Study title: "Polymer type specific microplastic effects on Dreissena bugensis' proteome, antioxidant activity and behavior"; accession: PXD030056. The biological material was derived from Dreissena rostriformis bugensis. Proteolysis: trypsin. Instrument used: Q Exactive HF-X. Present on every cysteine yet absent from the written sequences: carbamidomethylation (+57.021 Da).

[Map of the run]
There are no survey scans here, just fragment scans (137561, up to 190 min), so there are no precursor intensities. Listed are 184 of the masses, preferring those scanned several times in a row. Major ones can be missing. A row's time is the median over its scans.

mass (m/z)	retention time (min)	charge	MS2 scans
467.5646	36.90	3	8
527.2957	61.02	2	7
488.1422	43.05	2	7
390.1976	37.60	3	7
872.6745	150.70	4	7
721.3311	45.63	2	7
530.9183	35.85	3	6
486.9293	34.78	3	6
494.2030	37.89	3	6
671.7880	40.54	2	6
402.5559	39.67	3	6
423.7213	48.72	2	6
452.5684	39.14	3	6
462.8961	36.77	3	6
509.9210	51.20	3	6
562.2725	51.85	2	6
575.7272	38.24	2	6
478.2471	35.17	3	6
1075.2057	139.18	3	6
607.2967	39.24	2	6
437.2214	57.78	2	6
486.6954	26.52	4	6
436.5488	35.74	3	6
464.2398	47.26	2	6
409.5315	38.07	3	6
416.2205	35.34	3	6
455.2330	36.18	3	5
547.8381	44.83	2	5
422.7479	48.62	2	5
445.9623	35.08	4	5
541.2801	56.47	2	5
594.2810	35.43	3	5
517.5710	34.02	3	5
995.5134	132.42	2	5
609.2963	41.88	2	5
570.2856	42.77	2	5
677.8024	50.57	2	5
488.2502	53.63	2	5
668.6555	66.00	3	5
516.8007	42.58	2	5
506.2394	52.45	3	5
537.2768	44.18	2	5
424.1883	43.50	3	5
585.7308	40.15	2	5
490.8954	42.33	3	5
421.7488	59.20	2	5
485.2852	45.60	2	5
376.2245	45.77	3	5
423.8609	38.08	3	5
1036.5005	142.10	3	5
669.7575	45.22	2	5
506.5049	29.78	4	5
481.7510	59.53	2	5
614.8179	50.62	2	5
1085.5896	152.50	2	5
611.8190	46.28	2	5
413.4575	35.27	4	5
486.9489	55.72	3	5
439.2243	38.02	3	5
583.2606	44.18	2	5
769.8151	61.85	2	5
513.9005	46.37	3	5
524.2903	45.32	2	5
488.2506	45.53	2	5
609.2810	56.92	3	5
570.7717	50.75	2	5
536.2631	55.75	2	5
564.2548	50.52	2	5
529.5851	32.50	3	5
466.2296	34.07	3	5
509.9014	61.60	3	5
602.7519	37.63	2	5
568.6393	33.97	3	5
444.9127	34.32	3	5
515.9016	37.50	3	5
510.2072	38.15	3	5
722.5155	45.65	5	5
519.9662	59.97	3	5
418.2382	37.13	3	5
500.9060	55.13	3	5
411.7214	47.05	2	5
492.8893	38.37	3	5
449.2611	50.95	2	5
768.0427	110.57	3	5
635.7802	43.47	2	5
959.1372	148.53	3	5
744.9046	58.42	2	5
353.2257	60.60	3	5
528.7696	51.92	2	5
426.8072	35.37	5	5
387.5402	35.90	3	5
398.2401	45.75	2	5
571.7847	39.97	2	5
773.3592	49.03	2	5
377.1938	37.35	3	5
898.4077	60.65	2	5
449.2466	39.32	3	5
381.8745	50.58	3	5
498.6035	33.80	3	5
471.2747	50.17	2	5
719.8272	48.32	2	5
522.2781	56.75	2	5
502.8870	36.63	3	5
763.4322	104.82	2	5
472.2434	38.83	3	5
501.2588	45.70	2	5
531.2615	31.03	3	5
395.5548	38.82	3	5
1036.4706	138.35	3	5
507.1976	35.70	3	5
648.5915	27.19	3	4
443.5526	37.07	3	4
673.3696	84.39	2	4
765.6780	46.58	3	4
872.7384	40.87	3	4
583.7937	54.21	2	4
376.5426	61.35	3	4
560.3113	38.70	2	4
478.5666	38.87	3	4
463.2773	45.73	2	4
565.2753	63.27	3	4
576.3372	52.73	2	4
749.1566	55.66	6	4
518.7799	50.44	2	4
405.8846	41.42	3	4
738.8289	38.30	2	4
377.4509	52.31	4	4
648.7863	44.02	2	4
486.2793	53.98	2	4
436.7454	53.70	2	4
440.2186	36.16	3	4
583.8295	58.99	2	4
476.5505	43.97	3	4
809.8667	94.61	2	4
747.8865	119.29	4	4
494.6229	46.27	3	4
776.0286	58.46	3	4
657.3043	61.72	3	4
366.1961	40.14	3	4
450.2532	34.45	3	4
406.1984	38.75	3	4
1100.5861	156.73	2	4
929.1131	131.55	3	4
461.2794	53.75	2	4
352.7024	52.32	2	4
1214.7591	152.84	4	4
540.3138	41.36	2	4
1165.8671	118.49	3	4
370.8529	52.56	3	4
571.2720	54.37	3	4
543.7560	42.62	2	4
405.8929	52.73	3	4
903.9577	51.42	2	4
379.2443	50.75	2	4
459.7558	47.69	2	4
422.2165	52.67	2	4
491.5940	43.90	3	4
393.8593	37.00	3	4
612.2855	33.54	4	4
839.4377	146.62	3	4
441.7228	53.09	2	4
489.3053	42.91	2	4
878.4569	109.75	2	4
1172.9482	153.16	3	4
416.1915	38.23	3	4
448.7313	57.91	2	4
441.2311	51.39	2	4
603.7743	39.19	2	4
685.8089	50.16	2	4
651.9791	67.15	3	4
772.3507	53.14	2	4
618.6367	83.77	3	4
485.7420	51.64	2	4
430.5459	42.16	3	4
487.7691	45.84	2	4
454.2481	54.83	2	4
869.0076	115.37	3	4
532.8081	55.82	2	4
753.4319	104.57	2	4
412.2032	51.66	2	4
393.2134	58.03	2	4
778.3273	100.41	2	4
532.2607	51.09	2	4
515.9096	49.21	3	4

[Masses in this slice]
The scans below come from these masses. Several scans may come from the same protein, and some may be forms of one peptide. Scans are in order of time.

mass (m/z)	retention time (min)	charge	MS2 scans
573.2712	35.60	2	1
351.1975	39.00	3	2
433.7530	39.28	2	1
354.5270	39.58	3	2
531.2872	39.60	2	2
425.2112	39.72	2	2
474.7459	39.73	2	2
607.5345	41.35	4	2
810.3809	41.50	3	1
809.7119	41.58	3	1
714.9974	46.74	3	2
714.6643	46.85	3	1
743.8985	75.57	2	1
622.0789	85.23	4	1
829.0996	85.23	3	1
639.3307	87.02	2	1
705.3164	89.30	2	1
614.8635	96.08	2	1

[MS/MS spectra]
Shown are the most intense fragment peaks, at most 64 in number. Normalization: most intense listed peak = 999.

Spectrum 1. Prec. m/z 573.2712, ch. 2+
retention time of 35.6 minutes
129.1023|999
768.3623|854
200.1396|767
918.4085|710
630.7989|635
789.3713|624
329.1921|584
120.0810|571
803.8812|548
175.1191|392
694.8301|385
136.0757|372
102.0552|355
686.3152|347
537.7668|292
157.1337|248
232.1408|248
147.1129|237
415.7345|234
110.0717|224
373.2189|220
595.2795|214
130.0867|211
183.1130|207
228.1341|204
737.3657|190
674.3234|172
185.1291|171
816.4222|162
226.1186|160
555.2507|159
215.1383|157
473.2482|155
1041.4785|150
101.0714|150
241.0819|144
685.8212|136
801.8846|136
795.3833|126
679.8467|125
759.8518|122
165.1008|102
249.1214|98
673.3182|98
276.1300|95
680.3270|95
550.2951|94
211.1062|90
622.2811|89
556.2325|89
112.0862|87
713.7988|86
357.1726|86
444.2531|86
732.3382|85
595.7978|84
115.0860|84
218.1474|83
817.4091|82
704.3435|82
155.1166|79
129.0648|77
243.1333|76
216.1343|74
Rank 1: NLEGCQAPTR
P(correct): 0.99
Close rivals: none
Protein: Exocyst complex component 7 (DPMN_032429, A0A9D4RK87, Dreissena polymorpha)
What each peak is:
200.1396 → a2
918.4085 → y8
789.3713 → y7
175.1191 → y1
102.0552 → E immonium
373.2189 → y3
228.1341 → b2
101.0714 → Q immonium
211.1062 → b2-NH3
112.0862 → R-NH3 immonium
357.1726 → b3
444.2531 → y4
732.3382 → y6

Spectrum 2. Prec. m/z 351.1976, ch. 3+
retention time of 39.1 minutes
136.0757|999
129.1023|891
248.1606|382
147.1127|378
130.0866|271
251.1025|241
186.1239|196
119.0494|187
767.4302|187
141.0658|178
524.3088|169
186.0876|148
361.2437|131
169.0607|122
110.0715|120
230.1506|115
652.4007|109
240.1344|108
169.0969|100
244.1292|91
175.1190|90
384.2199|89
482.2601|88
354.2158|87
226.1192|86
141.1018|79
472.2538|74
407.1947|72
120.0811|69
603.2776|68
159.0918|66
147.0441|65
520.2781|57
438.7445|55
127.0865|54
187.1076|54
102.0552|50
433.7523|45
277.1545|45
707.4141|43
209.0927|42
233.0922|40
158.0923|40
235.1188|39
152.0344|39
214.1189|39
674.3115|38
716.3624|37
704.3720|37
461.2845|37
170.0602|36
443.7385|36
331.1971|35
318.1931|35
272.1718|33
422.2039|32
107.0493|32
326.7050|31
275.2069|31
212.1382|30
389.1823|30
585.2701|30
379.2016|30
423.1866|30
Rank 1: ANVDKYITK
P(correct): 0.99
Close rivals: none
Protein: Tubulin polymerization-promoting protein family member 3 (DPMN_035442, A0A9D4M7A8, Dreissena polymorpha)
What each peak is:
136.0757 → Y immonium
129.1023 → y1-H2O
248.1606 → y2
147.1127 → y1
130.0866 → y1-NH3
186.1239 → int(NV-CO)
767.4302 → y6
524.3088 → y4
186.0876 → b2
361.2437 → y3
169.0607 → b2-NH3
230.1506 → y2-H2O
652.4007 → y5
244.1292 → int(DK)
384.2199 → y6(2+)
482.2601 → y8-NH3(2+)
407.1947 → int(DKY)
520.2781 → int(DKYI)
433.7523 → y7(2+)
277.1545 → int(YI)
158.0923 → a2
214.1189 → int(NV)
674.3115 → b6-NH3
318.1931 → y5-NH3(2+)
326.7050 → y5(2+)

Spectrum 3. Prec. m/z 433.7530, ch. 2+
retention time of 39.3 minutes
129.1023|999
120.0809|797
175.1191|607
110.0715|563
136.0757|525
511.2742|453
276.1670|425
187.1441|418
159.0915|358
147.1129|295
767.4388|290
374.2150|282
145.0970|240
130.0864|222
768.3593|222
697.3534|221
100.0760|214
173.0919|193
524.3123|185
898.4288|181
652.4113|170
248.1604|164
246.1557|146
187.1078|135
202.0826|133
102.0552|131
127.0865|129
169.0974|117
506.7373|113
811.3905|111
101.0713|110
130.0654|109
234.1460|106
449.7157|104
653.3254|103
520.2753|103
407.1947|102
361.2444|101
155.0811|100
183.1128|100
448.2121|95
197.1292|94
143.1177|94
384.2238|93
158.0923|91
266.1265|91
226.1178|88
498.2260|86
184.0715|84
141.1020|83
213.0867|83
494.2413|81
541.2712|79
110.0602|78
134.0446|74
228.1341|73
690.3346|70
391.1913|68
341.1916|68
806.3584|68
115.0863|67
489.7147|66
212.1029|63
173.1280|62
Against scan 2, this peptide measures about 185.08 Da lighter. Shared peaks include scan 2's y1, y2, y3, y4, y5, y6 and y6(2+).
Rank 1: VDKYITK
P(correct): 0.99
Close rivals: none
Protein: Tubulin polymerization-promoting protein family member 3 (DPMN_035442, A0A9D4M7A8, Dreissena polymorpha)
What each peak is:
129.1023 → y1-H2O
136.0757 → Y immonium
147.1129 → y1
767.4388 → y6
130.0864 → y1-NH3
524.3123 → y4
652.4113 → y5
248.1604 → y2
187.1078 → a2
361.2444 → y3
384.2238 → y6(2+)

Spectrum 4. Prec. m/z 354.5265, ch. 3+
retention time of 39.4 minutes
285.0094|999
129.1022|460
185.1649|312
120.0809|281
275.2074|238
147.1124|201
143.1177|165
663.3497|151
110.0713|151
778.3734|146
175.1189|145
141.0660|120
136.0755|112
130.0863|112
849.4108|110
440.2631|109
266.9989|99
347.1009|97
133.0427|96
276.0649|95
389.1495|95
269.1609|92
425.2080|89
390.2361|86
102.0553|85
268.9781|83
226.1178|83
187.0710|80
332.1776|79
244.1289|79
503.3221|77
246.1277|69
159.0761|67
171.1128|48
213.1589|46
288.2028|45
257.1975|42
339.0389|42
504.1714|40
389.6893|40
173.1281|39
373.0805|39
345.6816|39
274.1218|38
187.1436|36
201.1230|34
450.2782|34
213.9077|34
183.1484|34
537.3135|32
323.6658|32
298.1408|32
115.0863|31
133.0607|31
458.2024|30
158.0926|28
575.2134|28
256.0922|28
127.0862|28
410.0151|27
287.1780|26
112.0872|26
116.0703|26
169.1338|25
Rank 1: LVADCLDKK
P(correct): 0.99
Close rivals: none
Protein: Tubulin polymerization-promoting protein family member 3 (DPMN_035442, A0A9D4M7A8, Dreissena polymorpha)
What each peak is:
129.1022 → y1-H2O
185.1649 → a2
275.2074 → y2
147.1124 → y1
663.3497 → y5
778.3734 → y6
130.0863 → y1-NH3
849.4108 → y7
347.1009 → int(ADC)
133.0427 → C(cam) immonium
389.1495 → int(DCL)
425.2080 → y7(2+)
390.2361 → y3
332.1776 → y5(2+)
503.3221 → y4
213.1589 → b2
257.1975 → y2-H2O
504.1714 → int(DCLD)
389.6893 → y6(2+)
323.6658 → y5-NH3(2+)

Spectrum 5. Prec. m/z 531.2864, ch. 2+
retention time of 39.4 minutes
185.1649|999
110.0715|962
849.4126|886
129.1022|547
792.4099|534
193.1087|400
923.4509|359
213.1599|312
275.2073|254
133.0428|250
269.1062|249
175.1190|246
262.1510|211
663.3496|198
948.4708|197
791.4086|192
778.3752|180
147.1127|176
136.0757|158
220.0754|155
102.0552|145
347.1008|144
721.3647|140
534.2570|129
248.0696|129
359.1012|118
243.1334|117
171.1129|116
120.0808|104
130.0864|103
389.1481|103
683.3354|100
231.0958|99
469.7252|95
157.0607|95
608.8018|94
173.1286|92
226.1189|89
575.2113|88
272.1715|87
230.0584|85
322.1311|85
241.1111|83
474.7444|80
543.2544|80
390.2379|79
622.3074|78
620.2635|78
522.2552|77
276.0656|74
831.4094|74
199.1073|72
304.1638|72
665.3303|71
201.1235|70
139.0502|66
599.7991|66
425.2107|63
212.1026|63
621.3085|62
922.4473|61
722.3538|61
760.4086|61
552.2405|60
The same neutral mass as scan 4, at another charge and at about the same time. Shared peaks include scan 4's b2, y1, y2, y3, y5, y6, y7 and y7(2+).
Rank 1: LVADCLDKK
P(correct): 0.99
Close rivals: none
Protein: Tubulin polymerization-promoting protein family member 3 (DPMN_035442, A0A9D4M7A8, Dreissena polymorpha)
What each peak is:
185.1649 → a2
849.4126 → y7
129.1022 → y1-H2O
213.1599 → b2
275.2073 → y2
133.0428 → C(cam) immonium
663.3496 → y5
778.3752 → y6
147.1127 → y1
347.1008 → int(ADC)
130.0864 → y1-NH3
389.1481 → int(DCL)
474.7444 → y8(2+)
390.2379 → y3
831.4094 → y7-H2O
425.2107 → y7(2+)

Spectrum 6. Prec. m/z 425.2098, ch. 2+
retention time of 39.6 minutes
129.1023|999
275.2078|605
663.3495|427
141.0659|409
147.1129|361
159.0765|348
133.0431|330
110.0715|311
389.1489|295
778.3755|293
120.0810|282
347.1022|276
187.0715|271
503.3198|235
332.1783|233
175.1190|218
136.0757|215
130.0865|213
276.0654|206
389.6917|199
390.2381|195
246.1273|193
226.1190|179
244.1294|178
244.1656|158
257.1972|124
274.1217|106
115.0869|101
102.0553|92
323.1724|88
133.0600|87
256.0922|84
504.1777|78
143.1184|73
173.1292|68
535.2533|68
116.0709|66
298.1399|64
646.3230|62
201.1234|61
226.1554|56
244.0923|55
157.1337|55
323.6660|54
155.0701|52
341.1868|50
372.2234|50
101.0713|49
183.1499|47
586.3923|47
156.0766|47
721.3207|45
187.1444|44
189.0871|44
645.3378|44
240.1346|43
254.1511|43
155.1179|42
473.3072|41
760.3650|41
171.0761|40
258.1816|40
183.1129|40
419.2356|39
Against scan 4, the neutral mass is about 212.15 Da lighter. The peaks in common include scan 4's y1, y2, y3, y4, y5, y5(2+), y6 and y6(2+).
Rank 1: ADCLDKK
P(correct): 0.99
Close rivals: none
Protein: Tubulin polymerization-promoting protein family member 3 (DPMN_035442, A0A9D4M7A8, Dreissena polymorpha)
What each peak is:
129.1023 → y1-H2O
275.2078 → y2
663.3495 → y5
147.1129 → y1
159.0765 → a2
133.0431 → C(cam) immonium
389.1489 → int(DCL)
778.3755 → y6
347.1022 → b3
187.0715 → b2
503.3198 → y4
332.1783 → y5(2+)
130.0865 → y1-NH3
276.0654 → int(DC)
389.6917 → y6(2+)
390.2381 → y3
246.1273 → int(CL-CO)
244.1294 → int(DK)
257.1972 → y2-H2O
274.1217 → int(CL)
323.1724 → y5-H2O(2+)
504.1777 → int(DCLD)
646.3230 → y5-NH3
323.6660 → y5-NH3(2+)
372.2234 → y3-H2O
645.3378 → y5-H2O
760.3650 → y6-H2O
258.1816 → y2-NH3

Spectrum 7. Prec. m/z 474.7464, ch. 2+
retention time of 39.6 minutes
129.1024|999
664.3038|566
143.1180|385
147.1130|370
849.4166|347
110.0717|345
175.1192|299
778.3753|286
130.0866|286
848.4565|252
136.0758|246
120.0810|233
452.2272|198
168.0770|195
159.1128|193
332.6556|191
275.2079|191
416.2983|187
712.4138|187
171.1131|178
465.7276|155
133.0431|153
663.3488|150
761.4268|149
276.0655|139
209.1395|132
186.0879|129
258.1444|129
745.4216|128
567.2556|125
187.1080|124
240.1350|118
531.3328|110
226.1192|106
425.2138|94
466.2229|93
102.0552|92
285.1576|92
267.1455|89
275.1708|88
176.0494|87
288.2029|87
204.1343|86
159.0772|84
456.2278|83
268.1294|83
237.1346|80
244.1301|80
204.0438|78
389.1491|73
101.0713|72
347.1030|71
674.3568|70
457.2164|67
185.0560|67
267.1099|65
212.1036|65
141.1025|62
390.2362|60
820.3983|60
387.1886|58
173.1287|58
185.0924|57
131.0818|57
Against scan 6, this peptide measures about 99.07 Da heavier. The peaks in common include that scan's y1, y2, y3, y5 and y6.
Rank 1: VADCLDKK
P(correct): 0.99
Close rivals: none
Protein: Tubulin polymerization-promoting protein family member 3 (DPMN_035442, A0A9D4M7A8, Dreissena polymorpha)
What each peak is:
129.1024 → y1-H2O
143.1180 → a2
147.1130 → y1
849.4166 → y7
778.3753 → y6
130.0866 → y1-NH3
275.2079 → y2
171.1131 → b2
133.0431 → C(cam) immonium
663.3488 → y5
258.1444 → a3
425.2138 → y7(2+)
268.1294 → b3-H2O
389.1491 → int(DCL)
347.1030 → int(ADC)
390.2362 → y3

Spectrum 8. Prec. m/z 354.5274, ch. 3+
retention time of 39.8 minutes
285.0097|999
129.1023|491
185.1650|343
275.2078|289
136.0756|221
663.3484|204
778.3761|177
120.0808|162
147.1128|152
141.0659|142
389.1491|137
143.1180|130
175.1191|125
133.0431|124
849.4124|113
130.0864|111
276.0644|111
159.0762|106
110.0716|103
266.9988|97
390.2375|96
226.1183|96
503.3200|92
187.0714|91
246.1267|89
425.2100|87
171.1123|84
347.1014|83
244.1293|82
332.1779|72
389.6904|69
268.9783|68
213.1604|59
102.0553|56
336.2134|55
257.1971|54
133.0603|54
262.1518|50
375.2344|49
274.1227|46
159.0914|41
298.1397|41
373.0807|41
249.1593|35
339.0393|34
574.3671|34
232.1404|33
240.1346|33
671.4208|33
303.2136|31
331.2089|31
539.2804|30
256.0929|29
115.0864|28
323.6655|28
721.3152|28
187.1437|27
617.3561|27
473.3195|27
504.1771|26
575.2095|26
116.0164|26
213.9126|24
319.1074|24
Same neutral mass as scan 5, in a different charge state and at about the same time. Recurring here: scan 5's b2, y1, y2, y3, y5, y6, y7 and y7(2+).
Rank 1: LVADCLDKK
P(correct): 0.99
Close rivals: none
Protein: Tubulin polymerization-promoting protein family member 3 (DPMN_035442, A0A9D4M7A8, Dreissena polymorpha)
What each peak is:
129.1023 → y1-H2O
185.1650 → a2
275.2078 → y2
663.3484 → y5
778.3761 → y6
147.1128 → y1
389.1491 → int(DCL)
133.0431 → C(cam) immonium
849.4124 → y7
130.0864 → y1-NH3
390.2375 → y3
503.3200 → y4
425.2100 → y7(2+)
347.1014 → int(ADC)
332.1779 → y5(2+)
389.6904 → y6(2+)
213.1604 → b2
257.1971 → y2-H2O
323.6655 → y5-NH3(2+)
504.1771 → int(DCLD)

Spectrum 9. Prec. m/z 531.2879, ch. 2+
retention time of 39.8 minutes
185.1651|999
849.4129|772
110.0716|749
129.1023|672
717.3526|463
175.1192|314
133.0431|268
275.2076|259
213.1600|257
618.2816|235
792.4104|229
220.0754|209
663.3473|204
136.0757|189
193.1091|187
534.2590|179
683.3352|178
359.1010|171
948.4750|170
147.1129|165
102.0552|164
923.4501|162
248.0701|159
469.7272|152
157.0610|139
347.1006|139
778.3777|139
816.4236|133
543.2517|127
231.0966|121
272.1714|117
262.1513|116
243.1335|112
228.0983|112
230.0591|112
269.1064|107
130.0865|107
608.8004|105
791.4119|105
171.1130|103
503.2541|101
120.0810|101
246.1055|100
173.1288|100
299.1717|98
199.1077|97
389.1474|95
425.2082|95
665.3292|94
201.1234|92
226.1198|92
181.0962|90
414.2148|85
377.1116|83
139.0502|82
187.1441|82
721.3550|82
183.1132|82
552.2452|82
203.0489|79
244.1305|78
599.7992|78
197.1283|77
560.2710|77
The same neutral mass as scan 8, in a different charge state and at about the same time. Shared peaks include scan 8's b2, y1, y2, y5, y6, y7 and y7(2+).
Rank 1: LVADCLDKK
P(correct): 0.99
Close rivals: none
Protein: Tubulin polymerization-promoting protein family member 3 (DPMN_035442, A0A9D4M7A8, Dreissena polymorpha)
What each peak is:
185.1651 → a2
849.4129 → y7
129.1023 → y1-H2O
133.0431 → C(cam) immonium
275.2076 → y2
213.1600 → b2
663.3473 → y5
948.4750 → y8
147.1129 → y1
347.1006 → int(ADC)
778.3777 → y6
130.0865 → y1-NH3
389.1474 → int(DCL)
425.2082 → y7(2+)

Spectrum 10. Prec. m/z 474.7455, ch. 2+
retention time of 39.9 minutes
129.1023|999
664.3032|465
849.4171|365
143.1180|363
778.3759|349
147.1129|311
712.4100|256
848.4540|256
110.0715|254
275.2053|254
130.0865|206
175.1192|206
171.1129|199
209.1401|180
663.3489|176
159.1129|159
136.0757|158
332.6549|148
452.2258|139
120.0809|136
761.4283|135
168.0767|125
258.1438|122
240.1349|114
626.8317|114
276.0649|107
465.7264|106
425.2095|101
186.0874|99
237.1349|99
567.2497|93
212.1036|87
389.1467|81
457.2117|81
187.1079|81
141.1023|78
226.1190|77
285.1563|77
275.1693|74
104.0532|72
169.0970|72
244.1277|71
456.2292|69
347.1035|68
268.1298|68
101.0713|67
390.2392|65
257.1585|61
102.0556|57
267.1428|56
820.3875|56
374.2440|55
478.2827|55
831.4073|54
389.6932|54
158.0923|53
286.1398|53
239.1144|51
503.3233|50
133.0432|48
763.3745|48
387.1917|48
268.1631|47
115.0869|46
The same precursor as scan 7 and at about the same time. The peaks in common include scan 7's b2, y1, y2, y3, y5, y6, y7 and y7(2+).
Rank 1: VADCLDKK
P(correct): 0.99
Close rivals: none
Protein: Tubulin polymerization-promoting protein family member 3 (DPMN_035442, A0A9D4M7A8, Dreissena polymorpha)
What each peak is:
129.1023 → y1-H2O
849.4171 → y7
143.1180 → a2
778.3759 → y6
147.1129 → y1
275.2053 → y2
130.0865 → y1-NH3
171.1129 → b2
663.3489 → y5
258.1438 → a3
425.2095 → y7(2+)
389.1467 → int(DCL)
347.1035 → int(ADC)
268.1298 → b3-H2O
390.2392 → y3
831.4073 → y7-H2O
389.6932 → y6(2+)
286.1398 → b3
503.3233 → y4
133.0432 → C(cam) immonium

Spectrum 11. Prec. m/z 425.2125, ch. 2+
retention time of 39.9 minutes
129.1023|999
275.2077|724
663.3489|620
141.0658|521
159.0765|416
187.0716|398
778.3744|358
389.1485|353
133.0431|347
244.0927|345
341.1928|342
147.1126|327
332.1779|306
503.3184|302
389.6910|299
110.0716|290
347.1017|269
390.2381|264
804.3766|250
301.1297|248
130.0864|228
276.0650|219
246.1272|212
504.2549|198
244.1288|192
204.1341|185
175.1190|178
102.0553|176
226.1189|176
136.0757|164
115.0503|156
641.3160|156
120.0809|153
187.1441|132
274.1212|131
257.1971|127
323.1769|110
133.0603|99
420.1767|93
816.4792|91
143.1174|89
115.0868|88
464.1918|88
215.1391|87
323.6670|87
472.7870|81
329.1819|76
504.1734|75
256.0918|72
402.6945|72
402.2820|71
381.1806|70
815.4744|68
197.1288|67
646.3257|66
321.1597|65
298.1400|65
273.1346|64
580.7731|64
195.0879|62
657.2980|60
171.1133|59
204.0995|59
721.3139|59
Same precursor as scan 6 and at about the same time. Recurring here: that scan's y1, y2, y3, y4, y5, y5(2+), y6 and y6(2+).
Rank 1: ADCLDKK
P(correct): 0.99
Close rivals: none
Protein: Tubulin polymerization-promoting protein family member 3 (DPMN_035442, A0A9D4M7A8, Dreissena polymorpha)
What each peak is:
129.1023 → y1-H2O
275.2077 → y2
663.3489 → y5
159.0765 → a2
187.0716 → b2
778.3744 → y6
389.1485 → int(DCL)
133.0431 → C(cam) immonium
147.1126 → y1
332.1779 → y5(2+)
503.3184 → y4
389.6910 → y6(2+)
347.1017 → b3
390.2381 → y3
130.0864 → y1-NH3
257.1971 → y2-H2O
323.6670 → y5-NH3(2+)
504.1734 → int(DCLD)
381.1806 → y6-NH3(2+)
646.3257 → y5-NH3

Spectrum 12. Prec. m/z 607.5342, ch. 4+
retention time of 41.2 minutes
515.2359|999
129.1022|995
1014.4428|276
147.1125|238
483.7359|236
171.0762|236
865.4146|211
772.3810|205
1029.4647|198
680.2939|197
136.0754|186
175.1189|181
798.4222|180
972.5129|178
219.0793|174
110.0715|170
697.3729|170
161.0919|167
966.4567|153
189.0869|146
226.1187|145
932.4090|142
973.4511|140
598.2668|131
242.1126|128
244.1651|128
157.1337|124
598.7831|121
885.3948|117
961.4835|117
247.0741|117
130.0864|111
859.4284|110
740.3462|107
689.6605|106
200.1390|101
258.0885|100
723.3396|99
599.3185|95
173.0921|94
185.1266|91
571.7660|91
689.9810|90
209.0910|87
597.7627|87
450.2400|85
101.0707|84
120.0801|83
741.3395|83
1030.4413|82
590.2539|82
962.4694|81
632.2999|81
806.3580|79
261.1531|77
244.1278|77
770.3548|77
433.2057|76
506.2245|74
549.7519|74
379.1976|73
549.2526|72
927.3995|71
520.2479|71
Rank 1: TSATGGVDKM(ox)TDASQYTGAHKER
P(correct): 0.90
Close rivals: none
Protein: Tubulin polymerization-promoting protein family member 3 (DPMN_035442, A0A9D4M7A8, Dreissena polymorpha)
What each peak is:
171.0762 → b2-H2O
136.0754 → Y immonium
175.1189 → y1
798.4222 → y7
110.0715 → H immonium
697.3729 → y6
161.0919 → a2
189.0869 → b2
242.1126 → b3-H2O
961.4835 → y8
689.6605 → y19(3+)
723.3396 → y20(3+)
101.0707 → Q immonium
806.3580 → b16-H2O(2+)

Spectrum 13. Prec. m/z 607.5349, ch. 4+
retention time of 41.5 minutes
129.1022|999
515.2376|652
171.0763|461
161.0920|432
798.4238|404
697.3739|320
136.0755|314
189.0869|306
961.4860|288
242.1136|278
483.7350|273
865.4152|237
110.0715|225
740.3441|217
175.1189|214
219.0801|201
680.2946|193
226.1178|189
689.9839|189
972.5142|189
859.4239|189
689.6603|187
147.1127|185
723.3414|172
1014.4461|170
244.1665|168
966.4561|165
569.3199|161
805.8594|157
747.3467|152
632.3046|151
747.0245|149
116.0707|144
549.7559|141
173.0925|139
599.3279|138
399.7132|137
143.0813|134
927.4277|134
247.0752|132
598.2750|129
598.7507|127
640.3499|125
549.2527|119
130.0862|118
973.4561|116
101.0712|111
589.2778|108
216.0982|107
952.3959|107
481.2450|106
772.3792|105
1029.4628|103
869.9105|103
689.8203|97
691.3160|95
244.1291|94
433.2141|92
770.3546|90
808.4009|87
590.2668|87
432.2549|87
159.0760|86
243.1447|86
The same precursor as scan 12 and at about the same time. Recurring here: scan 12's b2, y1, y6, y7, y8, y19(3+) and y20(3+).
Rank 1: TSATGGVDKM(ox)TDASQYTGAHKER
P(correct): 0.99
Close rivals: none
Protein: Tubulin polymerization-promoting protein family member 3 (DPMN_035442, A0A9D4M7A8, Dreissena polymorpha)
What each peak is:
171.0763 → b2-H2O
161.0920 → a2
798.4238 → y7
697.3739 → y6
136.0755 → Y immonium
189.0869 → b2
961.4860 → y8
242.1136 → b3-H2O
110.0715 → H immonium
175.1189 → y1
689.6603 → y19(3+)
723.3414 → y20(3+)
569.3199 → y4
805.8594 → y14(2+)
747.0245 → y21(3+)
399.7132 → y7(2+)
927.4277 → y16(2+)
640.3499 → y5
101.0712 → Q immonium
216.0982 → int(TGG)
481.2450 → y8(2+)
869.9105 → y15(2+)
432.2549 → y3

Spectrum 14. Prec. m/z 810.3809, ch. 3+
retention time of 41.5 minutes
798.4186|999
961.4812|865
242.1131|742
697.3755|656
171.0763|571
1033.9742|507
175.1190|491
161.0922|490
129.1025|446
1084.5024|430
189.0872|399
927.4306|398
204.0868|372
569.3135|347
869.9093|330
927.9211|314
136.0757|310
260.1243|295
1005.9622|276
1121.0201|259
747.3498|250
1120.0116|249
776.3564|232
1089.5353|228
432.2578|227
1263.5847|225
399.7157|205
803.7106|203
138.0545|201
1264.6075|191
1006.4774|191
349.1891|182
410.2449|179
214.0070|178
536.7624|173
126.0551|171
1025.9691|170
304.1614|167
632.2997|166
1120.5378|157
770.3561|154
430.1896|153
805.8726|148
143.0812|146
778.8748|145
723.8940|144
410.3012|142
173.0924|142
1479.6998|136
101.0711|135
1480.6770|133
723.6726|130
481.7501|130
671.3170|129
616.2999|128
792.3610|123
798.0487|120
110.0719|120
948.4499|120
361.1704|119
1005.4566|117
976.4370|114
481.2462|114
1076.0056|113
Rank 1: TSATGGVDKM(ox)TDASQYTGAHKER picked at isotope +2
P(correct): 0.99
Close rivals: none
Protein: Tubulin polymerization-promoting protein family member 3 (DPMN_035442, A0A9D4M7A8, Dreissena polymorpha)
What each peak is:
798.4186 → y7
961.4812 → y8
242.1131 → b3-H2O
697.3755 → y6
171.0763 → b2-H2O
1033.9742 → y19(2+)
175.1190 → y1
161.0922 → a2
1084.5024 → y20(2+)
189.0872 → b2
927.4306 → y16(2+)
569.3135 → y4
869.9093 → y15(2+)
136.0757 → Y immonium
260.1243 → b3
1005.9622 → y18(2+) 13C
1120.0116 → y21(2+)
1089.5353 → y9
432.2578 → y3
399.7157 → y7(2+)
803.7106 → p-H2O(3+)
349.1891 → y6(2+)
536.7624 → y9-NH3(2+)
304.1614 → y2
805.8726 → y14(2+)
173.0924 → int(AT)
101.0711 → Q immonium
481.7501 → y8(2+) 13C
110.0719 → H immonium
361.1704 → b4
1005.4566 → y18(2+)
481.2462 → y8(2+)
1076.0056 → y20-NH3(2+)

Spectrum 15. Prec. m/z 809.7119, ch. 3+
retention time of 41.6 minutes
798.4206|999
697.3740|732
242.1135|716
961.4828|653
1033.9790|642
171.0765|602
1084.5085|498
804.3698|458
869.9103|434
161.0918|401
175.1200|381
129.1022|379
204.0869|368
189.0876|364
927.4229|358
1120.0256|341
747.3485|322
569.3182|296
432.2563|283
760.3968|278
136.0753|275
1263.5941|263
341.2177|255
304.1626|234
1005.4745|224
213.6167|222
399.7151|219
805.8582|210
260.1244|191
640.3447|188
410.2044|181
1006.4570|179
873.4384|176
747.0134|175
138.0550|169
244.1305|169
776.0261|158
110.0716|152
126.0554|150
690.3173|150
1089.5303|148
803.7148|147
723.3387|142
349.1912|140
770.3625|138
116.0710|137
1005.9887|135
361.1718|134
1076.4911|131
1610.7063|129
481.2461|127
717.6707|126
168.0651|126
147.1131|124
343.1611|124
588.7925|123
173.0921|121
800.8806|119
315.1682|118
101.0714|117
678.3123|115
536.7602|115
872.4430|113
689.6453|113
Same neutral mass as scan 13, in a different charge state and at about the same time. The peaks in common include scan 13's y7, y7(2+), y8, y8(2+), y14(2+), y15(2+), y16(2+) and y21(3+).
Rank 1: TSATGGVDKM(ox)TDASQYTGAHKER
P(correct): 0.99
Close rivals: none
Protein: Tubulin polymerization-promoting protein family member 3 (DPMN_035442, A0A9D4M7A8, Dreissena polymorpha)
What each peak is:
798.4206 → y7
697.3740 → y6
242.1135 → b3-H2O
961.4828 → y8
1033.9790 → y19(2+)
171.0765 → b2-H2O
1084.5085 → y20(2+)
869.9103 → y15(2+)
161.0918 → a2
175.1200 → y1
189.0876 → b2
927.4229 → y16(2+)
1120.0256 → y21(2+)
747.3485 → y21(3+) 13C
569.3182 → y4
432.2563 → y3
136.0753 → Y immonium
304.1626 → y2
1005.4745 → y18(2+)
399.7151 → y7(2+)
805.8582 → y14(2+)
260.1244 → b3
640.3447 → y5
747.0134 → y21(3+)
244.1305 → int(DK)
776.0261 → y22(3+)
110.0716 → H immonium
1089.5303 → y9
803.7148 → p-H2O(3+)
723.3387 → y13-H2O(2+)
349.1912 → y6(2+)
361.1718 → b4
1610.7063 → y14
481.2461 → y8(2+)
343.1611 → b4-H2O
588.7925 → y10(2+)
173.0921 → int(AT)
315.1682 → int(TGGV)
101.0714 → Q immonium
536.7602 → y9-NH3(2+)

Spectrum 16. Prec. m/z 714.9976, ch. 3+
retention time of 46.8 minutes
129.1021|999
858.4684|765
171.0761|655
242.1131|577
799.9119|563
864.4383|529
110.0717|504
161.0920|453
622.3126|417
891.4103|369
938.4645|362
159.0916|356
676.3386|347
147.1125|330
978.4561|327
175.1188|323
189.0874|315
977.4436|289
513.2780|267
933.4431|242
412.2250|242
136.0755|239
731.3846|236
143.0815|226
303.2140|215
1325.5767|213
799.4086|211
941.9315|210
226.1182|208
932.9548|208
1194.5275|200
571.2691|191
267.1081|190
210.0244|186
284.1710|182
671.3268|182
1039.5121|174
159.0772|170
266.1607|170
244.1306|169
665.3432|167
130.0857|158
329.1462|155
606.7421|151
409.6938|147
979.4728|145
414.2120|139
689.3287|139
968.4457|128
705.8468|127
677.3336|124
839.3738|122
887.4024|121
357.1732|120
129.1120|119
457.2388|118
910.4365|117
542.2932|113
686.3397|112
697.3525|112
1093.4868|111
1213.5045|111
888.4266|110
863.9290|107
Rank 1: TSATGGVDKM(ox)TDASQYTGAHK picked at isotope +1
P(correct): 0.90
Close rivals: none
Protein: Tubulin polymerization-promoting protein family member 3 (DPMN_035442, A0A9D4M7A8, Dreissena polymorpha)
What each peak is:
129.1021 → y1-H2O
171.0761 → b2-H2O
242.1131 → b3-H2O
110.0717 → H immonium
161.0920 → a2
891.4103 → y17(2+)
676.3386 → y6
147.1125 → y1
189.0874 → b2
977.4436 → y19(2+)
513.2780 → y5
412.2250 → y4
136.0755 → Y immonium
1325.5767 → y12
941.9315 → y18(2+)
284.1710 → y2
266.1607 → y2-H2O
130.0857 → y1-NH3
329.1462 → int(GGVD)
968.4457 → y19-H2O(2+)

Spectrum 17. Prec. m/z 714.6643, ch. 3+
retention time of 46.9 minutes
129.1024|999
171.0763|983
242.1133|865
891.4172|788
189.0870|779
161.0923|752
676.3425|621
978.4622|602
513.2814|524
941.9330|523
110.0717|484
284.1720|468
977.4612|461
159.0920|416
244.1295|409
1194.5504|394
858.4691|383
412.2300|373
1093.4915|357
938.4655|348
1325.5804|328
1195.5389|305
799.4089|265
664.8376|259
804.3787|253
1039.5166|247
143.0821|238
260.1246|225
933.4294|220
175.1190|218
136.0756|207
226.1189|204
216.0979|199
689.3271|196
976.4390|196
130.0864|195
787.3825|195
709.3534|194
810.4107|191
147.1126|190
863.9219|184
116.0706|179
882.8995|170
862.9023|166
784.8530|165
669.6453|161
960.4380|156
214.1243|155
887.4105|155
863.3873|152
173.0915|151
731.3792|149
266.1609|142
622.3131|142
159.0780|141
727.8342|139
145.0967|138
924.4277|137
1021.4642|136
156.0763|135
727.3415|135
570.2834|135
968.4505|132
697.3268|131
Compared with scan 12, the neutral mass is about 285.14 Da lighter. Shared peaks include that scan's b2. Shifted by that mass: scan 12's y6 to 412.2300 (y4 here), y7 to 513.2814 (y5 here), y8 to 676.3425 (y6 here).
Rank 1: TSATGGVDKM(ox)TDASQYTGAHK
P(correct): 0.99
Close rivals: none
Protein: Tubulin polymerization-promoting protein family member 3 (DPMN_035442, A0A9D4M7A8, Dreissena polymorpha)
What each peak is:
129.1024 → y1-H2O
171.0763 → b2-H2O
242.1133 → b3-H2O
189.0870 → b2
161.0923 → a2
676.3425 → y6
513.2814 → y5
941.9330 → y18(2+)
110.0717 → H immonium
284.1720 → y2
977.4612 → y19(2+)
244.1295 → int(DK)
412.2300 → y4
1325.5804 → y12
260.1246 → b3
933.4294 → y18-NH3(2+)
136.0756 → Y immonium
216.0979 → int(SQ)
130.0864 → y1-NH3
787.3825 → y7-NH3
147.1126 → y1
882.8995 → y17-NH3(2+)
862.9023 → y16(2+)
784.8530 → y14(2+)
173.0915 → int(AT)
266.1609 → y2-H2O
159.0780 → int(SA)
145.0967 → int(AT-CO)
727.3415 → y13(2+)
968.4505 → y19-H2O(2+)

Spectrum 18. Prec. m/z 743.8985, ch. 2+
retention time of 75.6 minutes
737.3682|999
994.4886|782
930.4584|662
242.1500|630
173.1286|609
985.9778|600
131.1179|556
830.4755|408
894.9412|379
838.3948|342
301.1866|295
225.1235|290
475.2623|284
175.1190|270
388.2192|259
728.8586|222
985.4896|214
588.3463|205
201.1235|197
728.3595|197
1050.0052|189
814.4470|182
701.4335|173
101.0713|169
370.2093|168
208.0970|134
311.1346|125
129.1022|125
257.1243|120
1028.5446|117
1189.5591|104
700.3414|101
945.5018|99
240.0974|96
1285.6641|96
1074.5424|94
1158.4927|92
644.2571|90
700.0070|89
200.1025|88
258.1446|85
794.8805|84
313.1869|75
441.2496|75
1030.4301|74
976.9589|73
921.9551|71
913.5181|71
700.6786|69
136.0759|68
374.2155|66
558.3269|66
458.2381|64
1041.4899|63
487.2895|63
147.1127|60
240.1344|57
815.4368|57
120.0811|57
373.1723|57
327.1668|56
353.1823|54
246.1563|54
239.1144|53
Rank 1: no confident match

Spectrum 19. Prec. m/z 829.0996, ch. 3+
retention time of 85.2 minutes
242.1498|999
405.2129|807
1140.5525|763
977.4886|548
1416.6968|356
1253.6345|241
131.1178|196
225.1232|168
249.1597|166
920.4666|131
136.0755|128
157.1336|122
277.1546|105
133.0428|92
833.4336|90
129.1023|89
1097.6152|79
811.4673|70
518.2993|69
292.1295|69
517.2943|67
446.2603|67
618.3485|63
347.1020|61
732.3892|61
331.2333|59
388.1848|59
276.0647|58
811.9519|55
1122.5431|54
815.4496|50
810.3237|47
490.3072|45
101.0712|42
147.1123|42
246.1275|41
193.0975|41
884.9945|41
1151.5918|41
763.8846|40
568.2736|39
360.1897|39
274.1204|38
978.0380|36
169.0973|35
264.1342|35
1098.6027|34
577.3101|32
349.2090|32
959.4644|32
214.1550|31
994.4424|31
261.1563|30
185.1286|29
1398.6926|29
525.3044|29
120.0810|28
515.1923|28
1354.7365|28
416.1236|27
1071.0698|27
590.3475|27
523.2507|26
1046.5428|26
Rank 1: AICDASVFPAVKEKGKPN(-nh3)MVVNK
P(correct): 0.30
Close rivals: none
Protein: Tubulin polymerization-promoting protein family member 3 (DPMN_035442, A0A9D4M7A8, Dreissena polymorpha), if the peptide is right
What each peak is:
157.1336 → a2
133.0428 → C(cam) immonium
129.1023 → y1-H2O
1097.6152 → y10
811.4673 → y15(2+)
147.1123 → y1
884.9945 → y16(2+)
978.0380 → y18(2+)
261.1563 → y2
185.1286 → b2
120.0810 → F immonium
1354.7365 → y12
1071.0698 → y20(2+)

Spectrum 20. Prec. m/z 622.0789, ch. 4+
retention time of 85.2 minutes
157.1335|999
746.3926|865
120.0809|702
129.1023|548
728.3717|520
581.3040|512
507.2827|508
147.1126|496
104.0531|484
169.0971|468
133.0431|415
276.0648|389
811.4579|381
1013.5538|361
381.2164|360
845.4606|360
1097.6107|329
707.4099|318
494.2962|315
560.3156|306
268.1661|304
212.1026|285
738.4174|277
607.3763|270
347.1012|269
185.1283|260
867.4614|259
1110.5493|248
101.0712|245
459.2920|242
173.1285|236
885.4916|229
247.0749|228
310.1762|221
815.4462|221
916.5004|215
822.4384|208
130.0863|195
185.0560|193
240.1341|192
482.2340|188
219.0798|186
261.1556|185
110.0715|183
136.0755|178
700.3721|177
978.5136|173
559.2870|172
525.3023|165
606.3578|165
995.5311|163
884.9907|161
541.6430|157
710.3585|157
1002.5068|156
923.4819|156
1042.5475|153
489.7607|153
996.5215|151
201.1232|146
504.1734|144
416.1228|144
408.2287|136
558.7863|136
Rank 1: AICDASVFPAVKEKGKPN(-nh3)MVVNK
P(correct): 0.35
Close rivals: none
Protein: Tubulin polymerization-promoting protein family member 3 (DPMN_035442, A0A9D4M7A8, Dreissena polymorpha), if the peptide is right
What each peak is:
157.1335 → a2
120.0809 → F immonium
129.1023 → y1-H2O
147.1126 → y1
104.0531 → M immonium
133.0431 → C(cam) immonium
811.4579 → y15(2+)
1013.5538 → y19(2+)
1097.6107 → y10
268.1661 → int(PAV)
347.1012 → int(CDA)
185.1283 → b2
459.2920 → y4
885.4916 → y16(2+) 13C
130.0863 → y1-NH3
261.1556 → y2
525.3023 → int(PAVKE)
884.9907 → y16(2+)

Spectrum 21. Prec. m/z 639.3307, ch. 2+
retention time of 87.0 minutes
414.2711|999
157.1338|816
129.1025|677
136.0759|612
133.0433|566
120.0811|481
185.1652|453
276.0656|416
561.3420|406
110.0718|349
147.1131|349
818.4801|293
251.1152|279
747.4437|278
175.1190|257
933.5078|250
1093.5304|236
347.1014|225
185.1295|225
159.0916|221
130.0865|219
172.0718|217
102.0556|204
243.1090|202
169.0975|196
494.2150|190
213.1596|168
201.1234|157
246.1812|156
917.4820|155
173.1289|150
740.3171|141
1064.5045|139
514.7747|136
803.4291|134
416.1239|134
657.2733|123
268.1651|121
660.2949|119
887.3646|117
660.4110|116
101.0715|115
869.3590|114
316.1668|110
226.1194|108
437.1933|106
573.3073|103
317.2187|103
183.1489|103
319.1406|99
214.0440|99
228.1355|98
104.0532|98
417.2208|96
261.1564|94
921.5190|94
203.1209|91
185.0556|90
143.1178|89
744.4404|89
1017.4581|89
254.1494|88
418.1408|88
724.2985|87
Rank 1: AICDASVFPAVK
P(correct): 0.99
Close rivals: none
Protein: Tubulin polymerization-promoting protein family member 3 (DPMN_035442, A0A9D4M7A8, Dreissena polymorpha)
What each peak is:
414.2711 → y4
157.1338 → a2
129.1025 → y1-H2O
133.0433 → C(cam) immonium
120.0811 → F immonium
561.3420 → y5
147.1131 → y1
818.4801 → y8
747.4437 → y7
933.5078 → y9
1093.5304 → y10
347.1014 → int(CDA)
185.1295 → b2
130.0865 → y1-NH3
246.1812 → y2
268.1651 → int(PAV)
660.4110 → y6
316.1668 → int(FPA)
317.2187 → y3

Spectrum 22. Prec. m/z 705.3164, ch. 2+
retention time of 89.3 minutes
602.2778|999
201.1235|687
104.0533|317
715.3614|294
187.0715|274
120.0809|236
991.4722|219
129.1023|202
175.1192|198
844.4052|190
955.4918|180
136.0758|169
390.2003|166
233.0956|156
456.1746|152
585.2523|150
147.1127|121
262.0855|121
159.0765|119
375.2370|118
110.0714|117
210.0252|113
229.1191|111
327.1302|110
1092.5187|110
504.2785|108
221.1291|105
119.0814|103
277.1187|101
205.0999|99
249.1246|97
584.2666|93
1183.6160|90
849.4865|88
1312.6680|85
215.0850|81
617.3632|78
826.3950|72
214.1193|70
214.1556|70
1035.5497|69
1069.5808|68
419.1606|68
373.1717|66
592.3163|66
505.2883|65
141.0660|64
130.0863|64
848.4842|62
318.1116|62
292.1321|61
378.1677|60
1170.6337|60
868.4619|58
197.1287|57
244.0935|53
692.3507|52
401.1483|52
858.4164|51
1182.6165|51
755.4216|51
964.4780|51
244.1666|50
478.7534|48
Rank 1: unassigned

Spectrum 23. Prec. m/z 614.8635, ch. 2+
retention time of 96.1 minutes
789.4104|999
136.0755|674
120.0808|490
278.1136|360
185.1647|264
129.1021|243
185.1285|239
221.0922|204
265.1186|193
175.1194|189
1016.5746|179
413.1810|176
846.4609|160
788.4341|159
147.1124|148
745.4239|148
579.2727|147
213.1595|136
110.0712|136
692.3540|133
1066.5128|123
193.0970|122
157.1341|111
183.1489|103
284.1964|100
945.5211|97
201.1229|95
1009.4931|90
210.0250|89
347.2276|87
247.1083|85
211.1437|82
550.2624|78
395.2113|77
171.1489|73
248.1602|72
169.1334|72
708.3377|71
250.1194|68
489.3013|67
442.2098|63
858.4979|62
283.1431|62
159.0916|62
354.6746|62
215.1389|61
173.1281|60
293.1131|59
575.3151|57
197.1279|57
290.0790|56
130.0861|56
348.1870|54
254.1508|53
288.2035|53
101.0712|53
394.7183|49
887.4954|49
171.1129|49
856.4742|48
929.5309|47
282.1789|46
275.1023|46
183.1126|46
Rank 1: VLSALGLNLSNK
P(correct): 0.90
Close rivals: none
Protein: Exocyst complex component 7 (DPMN_032429, A0A9D4RK87, Dreissena polymorpha)
What each peak is:
185.1647 → a2
129.1021 → y1-H2O
1016.5746 → y10
147.1124 → y1
745.4239 → y7
213.1595 → b2
858.4979 → y8
575.3151 → y5
130.0861 → y1-NH3
348.1870 → y3
929.5309 → y9
282.1789 → b3-H2O

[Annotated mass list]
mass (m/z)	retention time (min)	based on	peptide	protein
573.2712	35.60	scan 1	NLEGCQAPTR	Exocyst complex component 7 (A0A9D4RK87)
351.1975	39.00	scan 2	ANVDKYITK	Tubulin polymerization-promoting protein family member 3 (A0A9D4M7A8)
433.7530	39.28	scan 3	VDKYITK	Tubulin polymerization-promoting protein family member 3 (A0A9D4M7A8)
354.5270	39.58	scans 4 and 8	LVADCLDKK	Tubulin polymerization-promoting protein family member 3 (A0A9D4M7A8)
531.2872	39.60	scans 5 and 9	LVADCLDKK	Tubulin polymerization-promoting protein family member 3 (A0A9D4M7A8)
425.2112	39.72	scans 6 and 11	ADCLDKK	Tubulin polymerization-promoting protein family member 3 (A0A9D4M7A8)
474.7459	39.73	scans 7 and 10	VADCLDKK	Tubulin polymerization-promoting protein family member 3 (A0A9D4M7A8)
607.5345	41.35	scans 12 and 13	TSATGGVDKM(ox)TDASQYTGAHKER	Tubulin polymerization-promoting protein family member 3 (A0A9D4M7A8)
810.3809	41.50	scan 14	TSATGGVDKM(ox)TDASQYTGAHKER picked at isotope +2	Tubulin polymerization-promoting protein family member 3 (A0A9D4M7A8)
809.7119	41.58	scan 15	TSATGGVDKM(ox)TDASQYTGAHKER	Tubulin polymerization-promoting protein family member 3 (A0A9D4M7A8)
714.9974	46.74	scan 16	TSATGGVDKM(ox)TDASQYTGAHK picked at isotope +1	Tubulin polymerization-promoting protein family member 3 (A0A9D4M7A8)
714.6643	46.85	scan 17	TSATGGVDKM(ox)TDASQYTGAHK	Tubulin polymerization-promoting protein family member 3 (A0A9D4M7A8)
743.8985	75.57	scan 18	not assigned	-
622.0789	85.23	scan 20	AICDASVFPAVKEKGKPN(-nh3)MVVNK (only a guess)	Tubulin polymerization-promoting protein family member 3 (A0A9D4M7A8), if the peptide is right
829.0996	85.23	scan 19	AICDASVFPAVKEKGKPN(-nh3)MVVNK (only a guess)	Tubulin polymerization-promoting protein family member 3 (A0A9D4M7A8), if the peptide is right
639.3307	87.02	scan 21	AICDASVFPAVK	Tubulin polymerization-promoting protein family member 3 (A0A9D4M7A8)
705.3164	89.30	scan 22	not assigned	-
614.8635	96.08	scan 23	VLSALGLNLSNK	Exocyst complex component 7 (A0A9D4RK87)

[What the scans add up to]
- Scans 1 and 23: 2 peptides of Exocyst complex component 7 (DPMN_032429, A0A9D4RK87, Dreissena polymorpha). These scans cover residues 403-412 and 507-518 of its 696 residues.
- Scans 2, 3, 4, 5, 6, 7, 8, 9, 10, 11, 12, 13, 14, 15, 16, 17 and 21: 8 peptides of Tubulin polymerization-promoting protein family member 3 (DPMN_035442, A0A9D4M7A8, Dreissena polymorpha). These scans cover residues 37-45, 53-64, 76-84 and 129-151 of its 187 residues. Scans 19 and 20 may belong here too.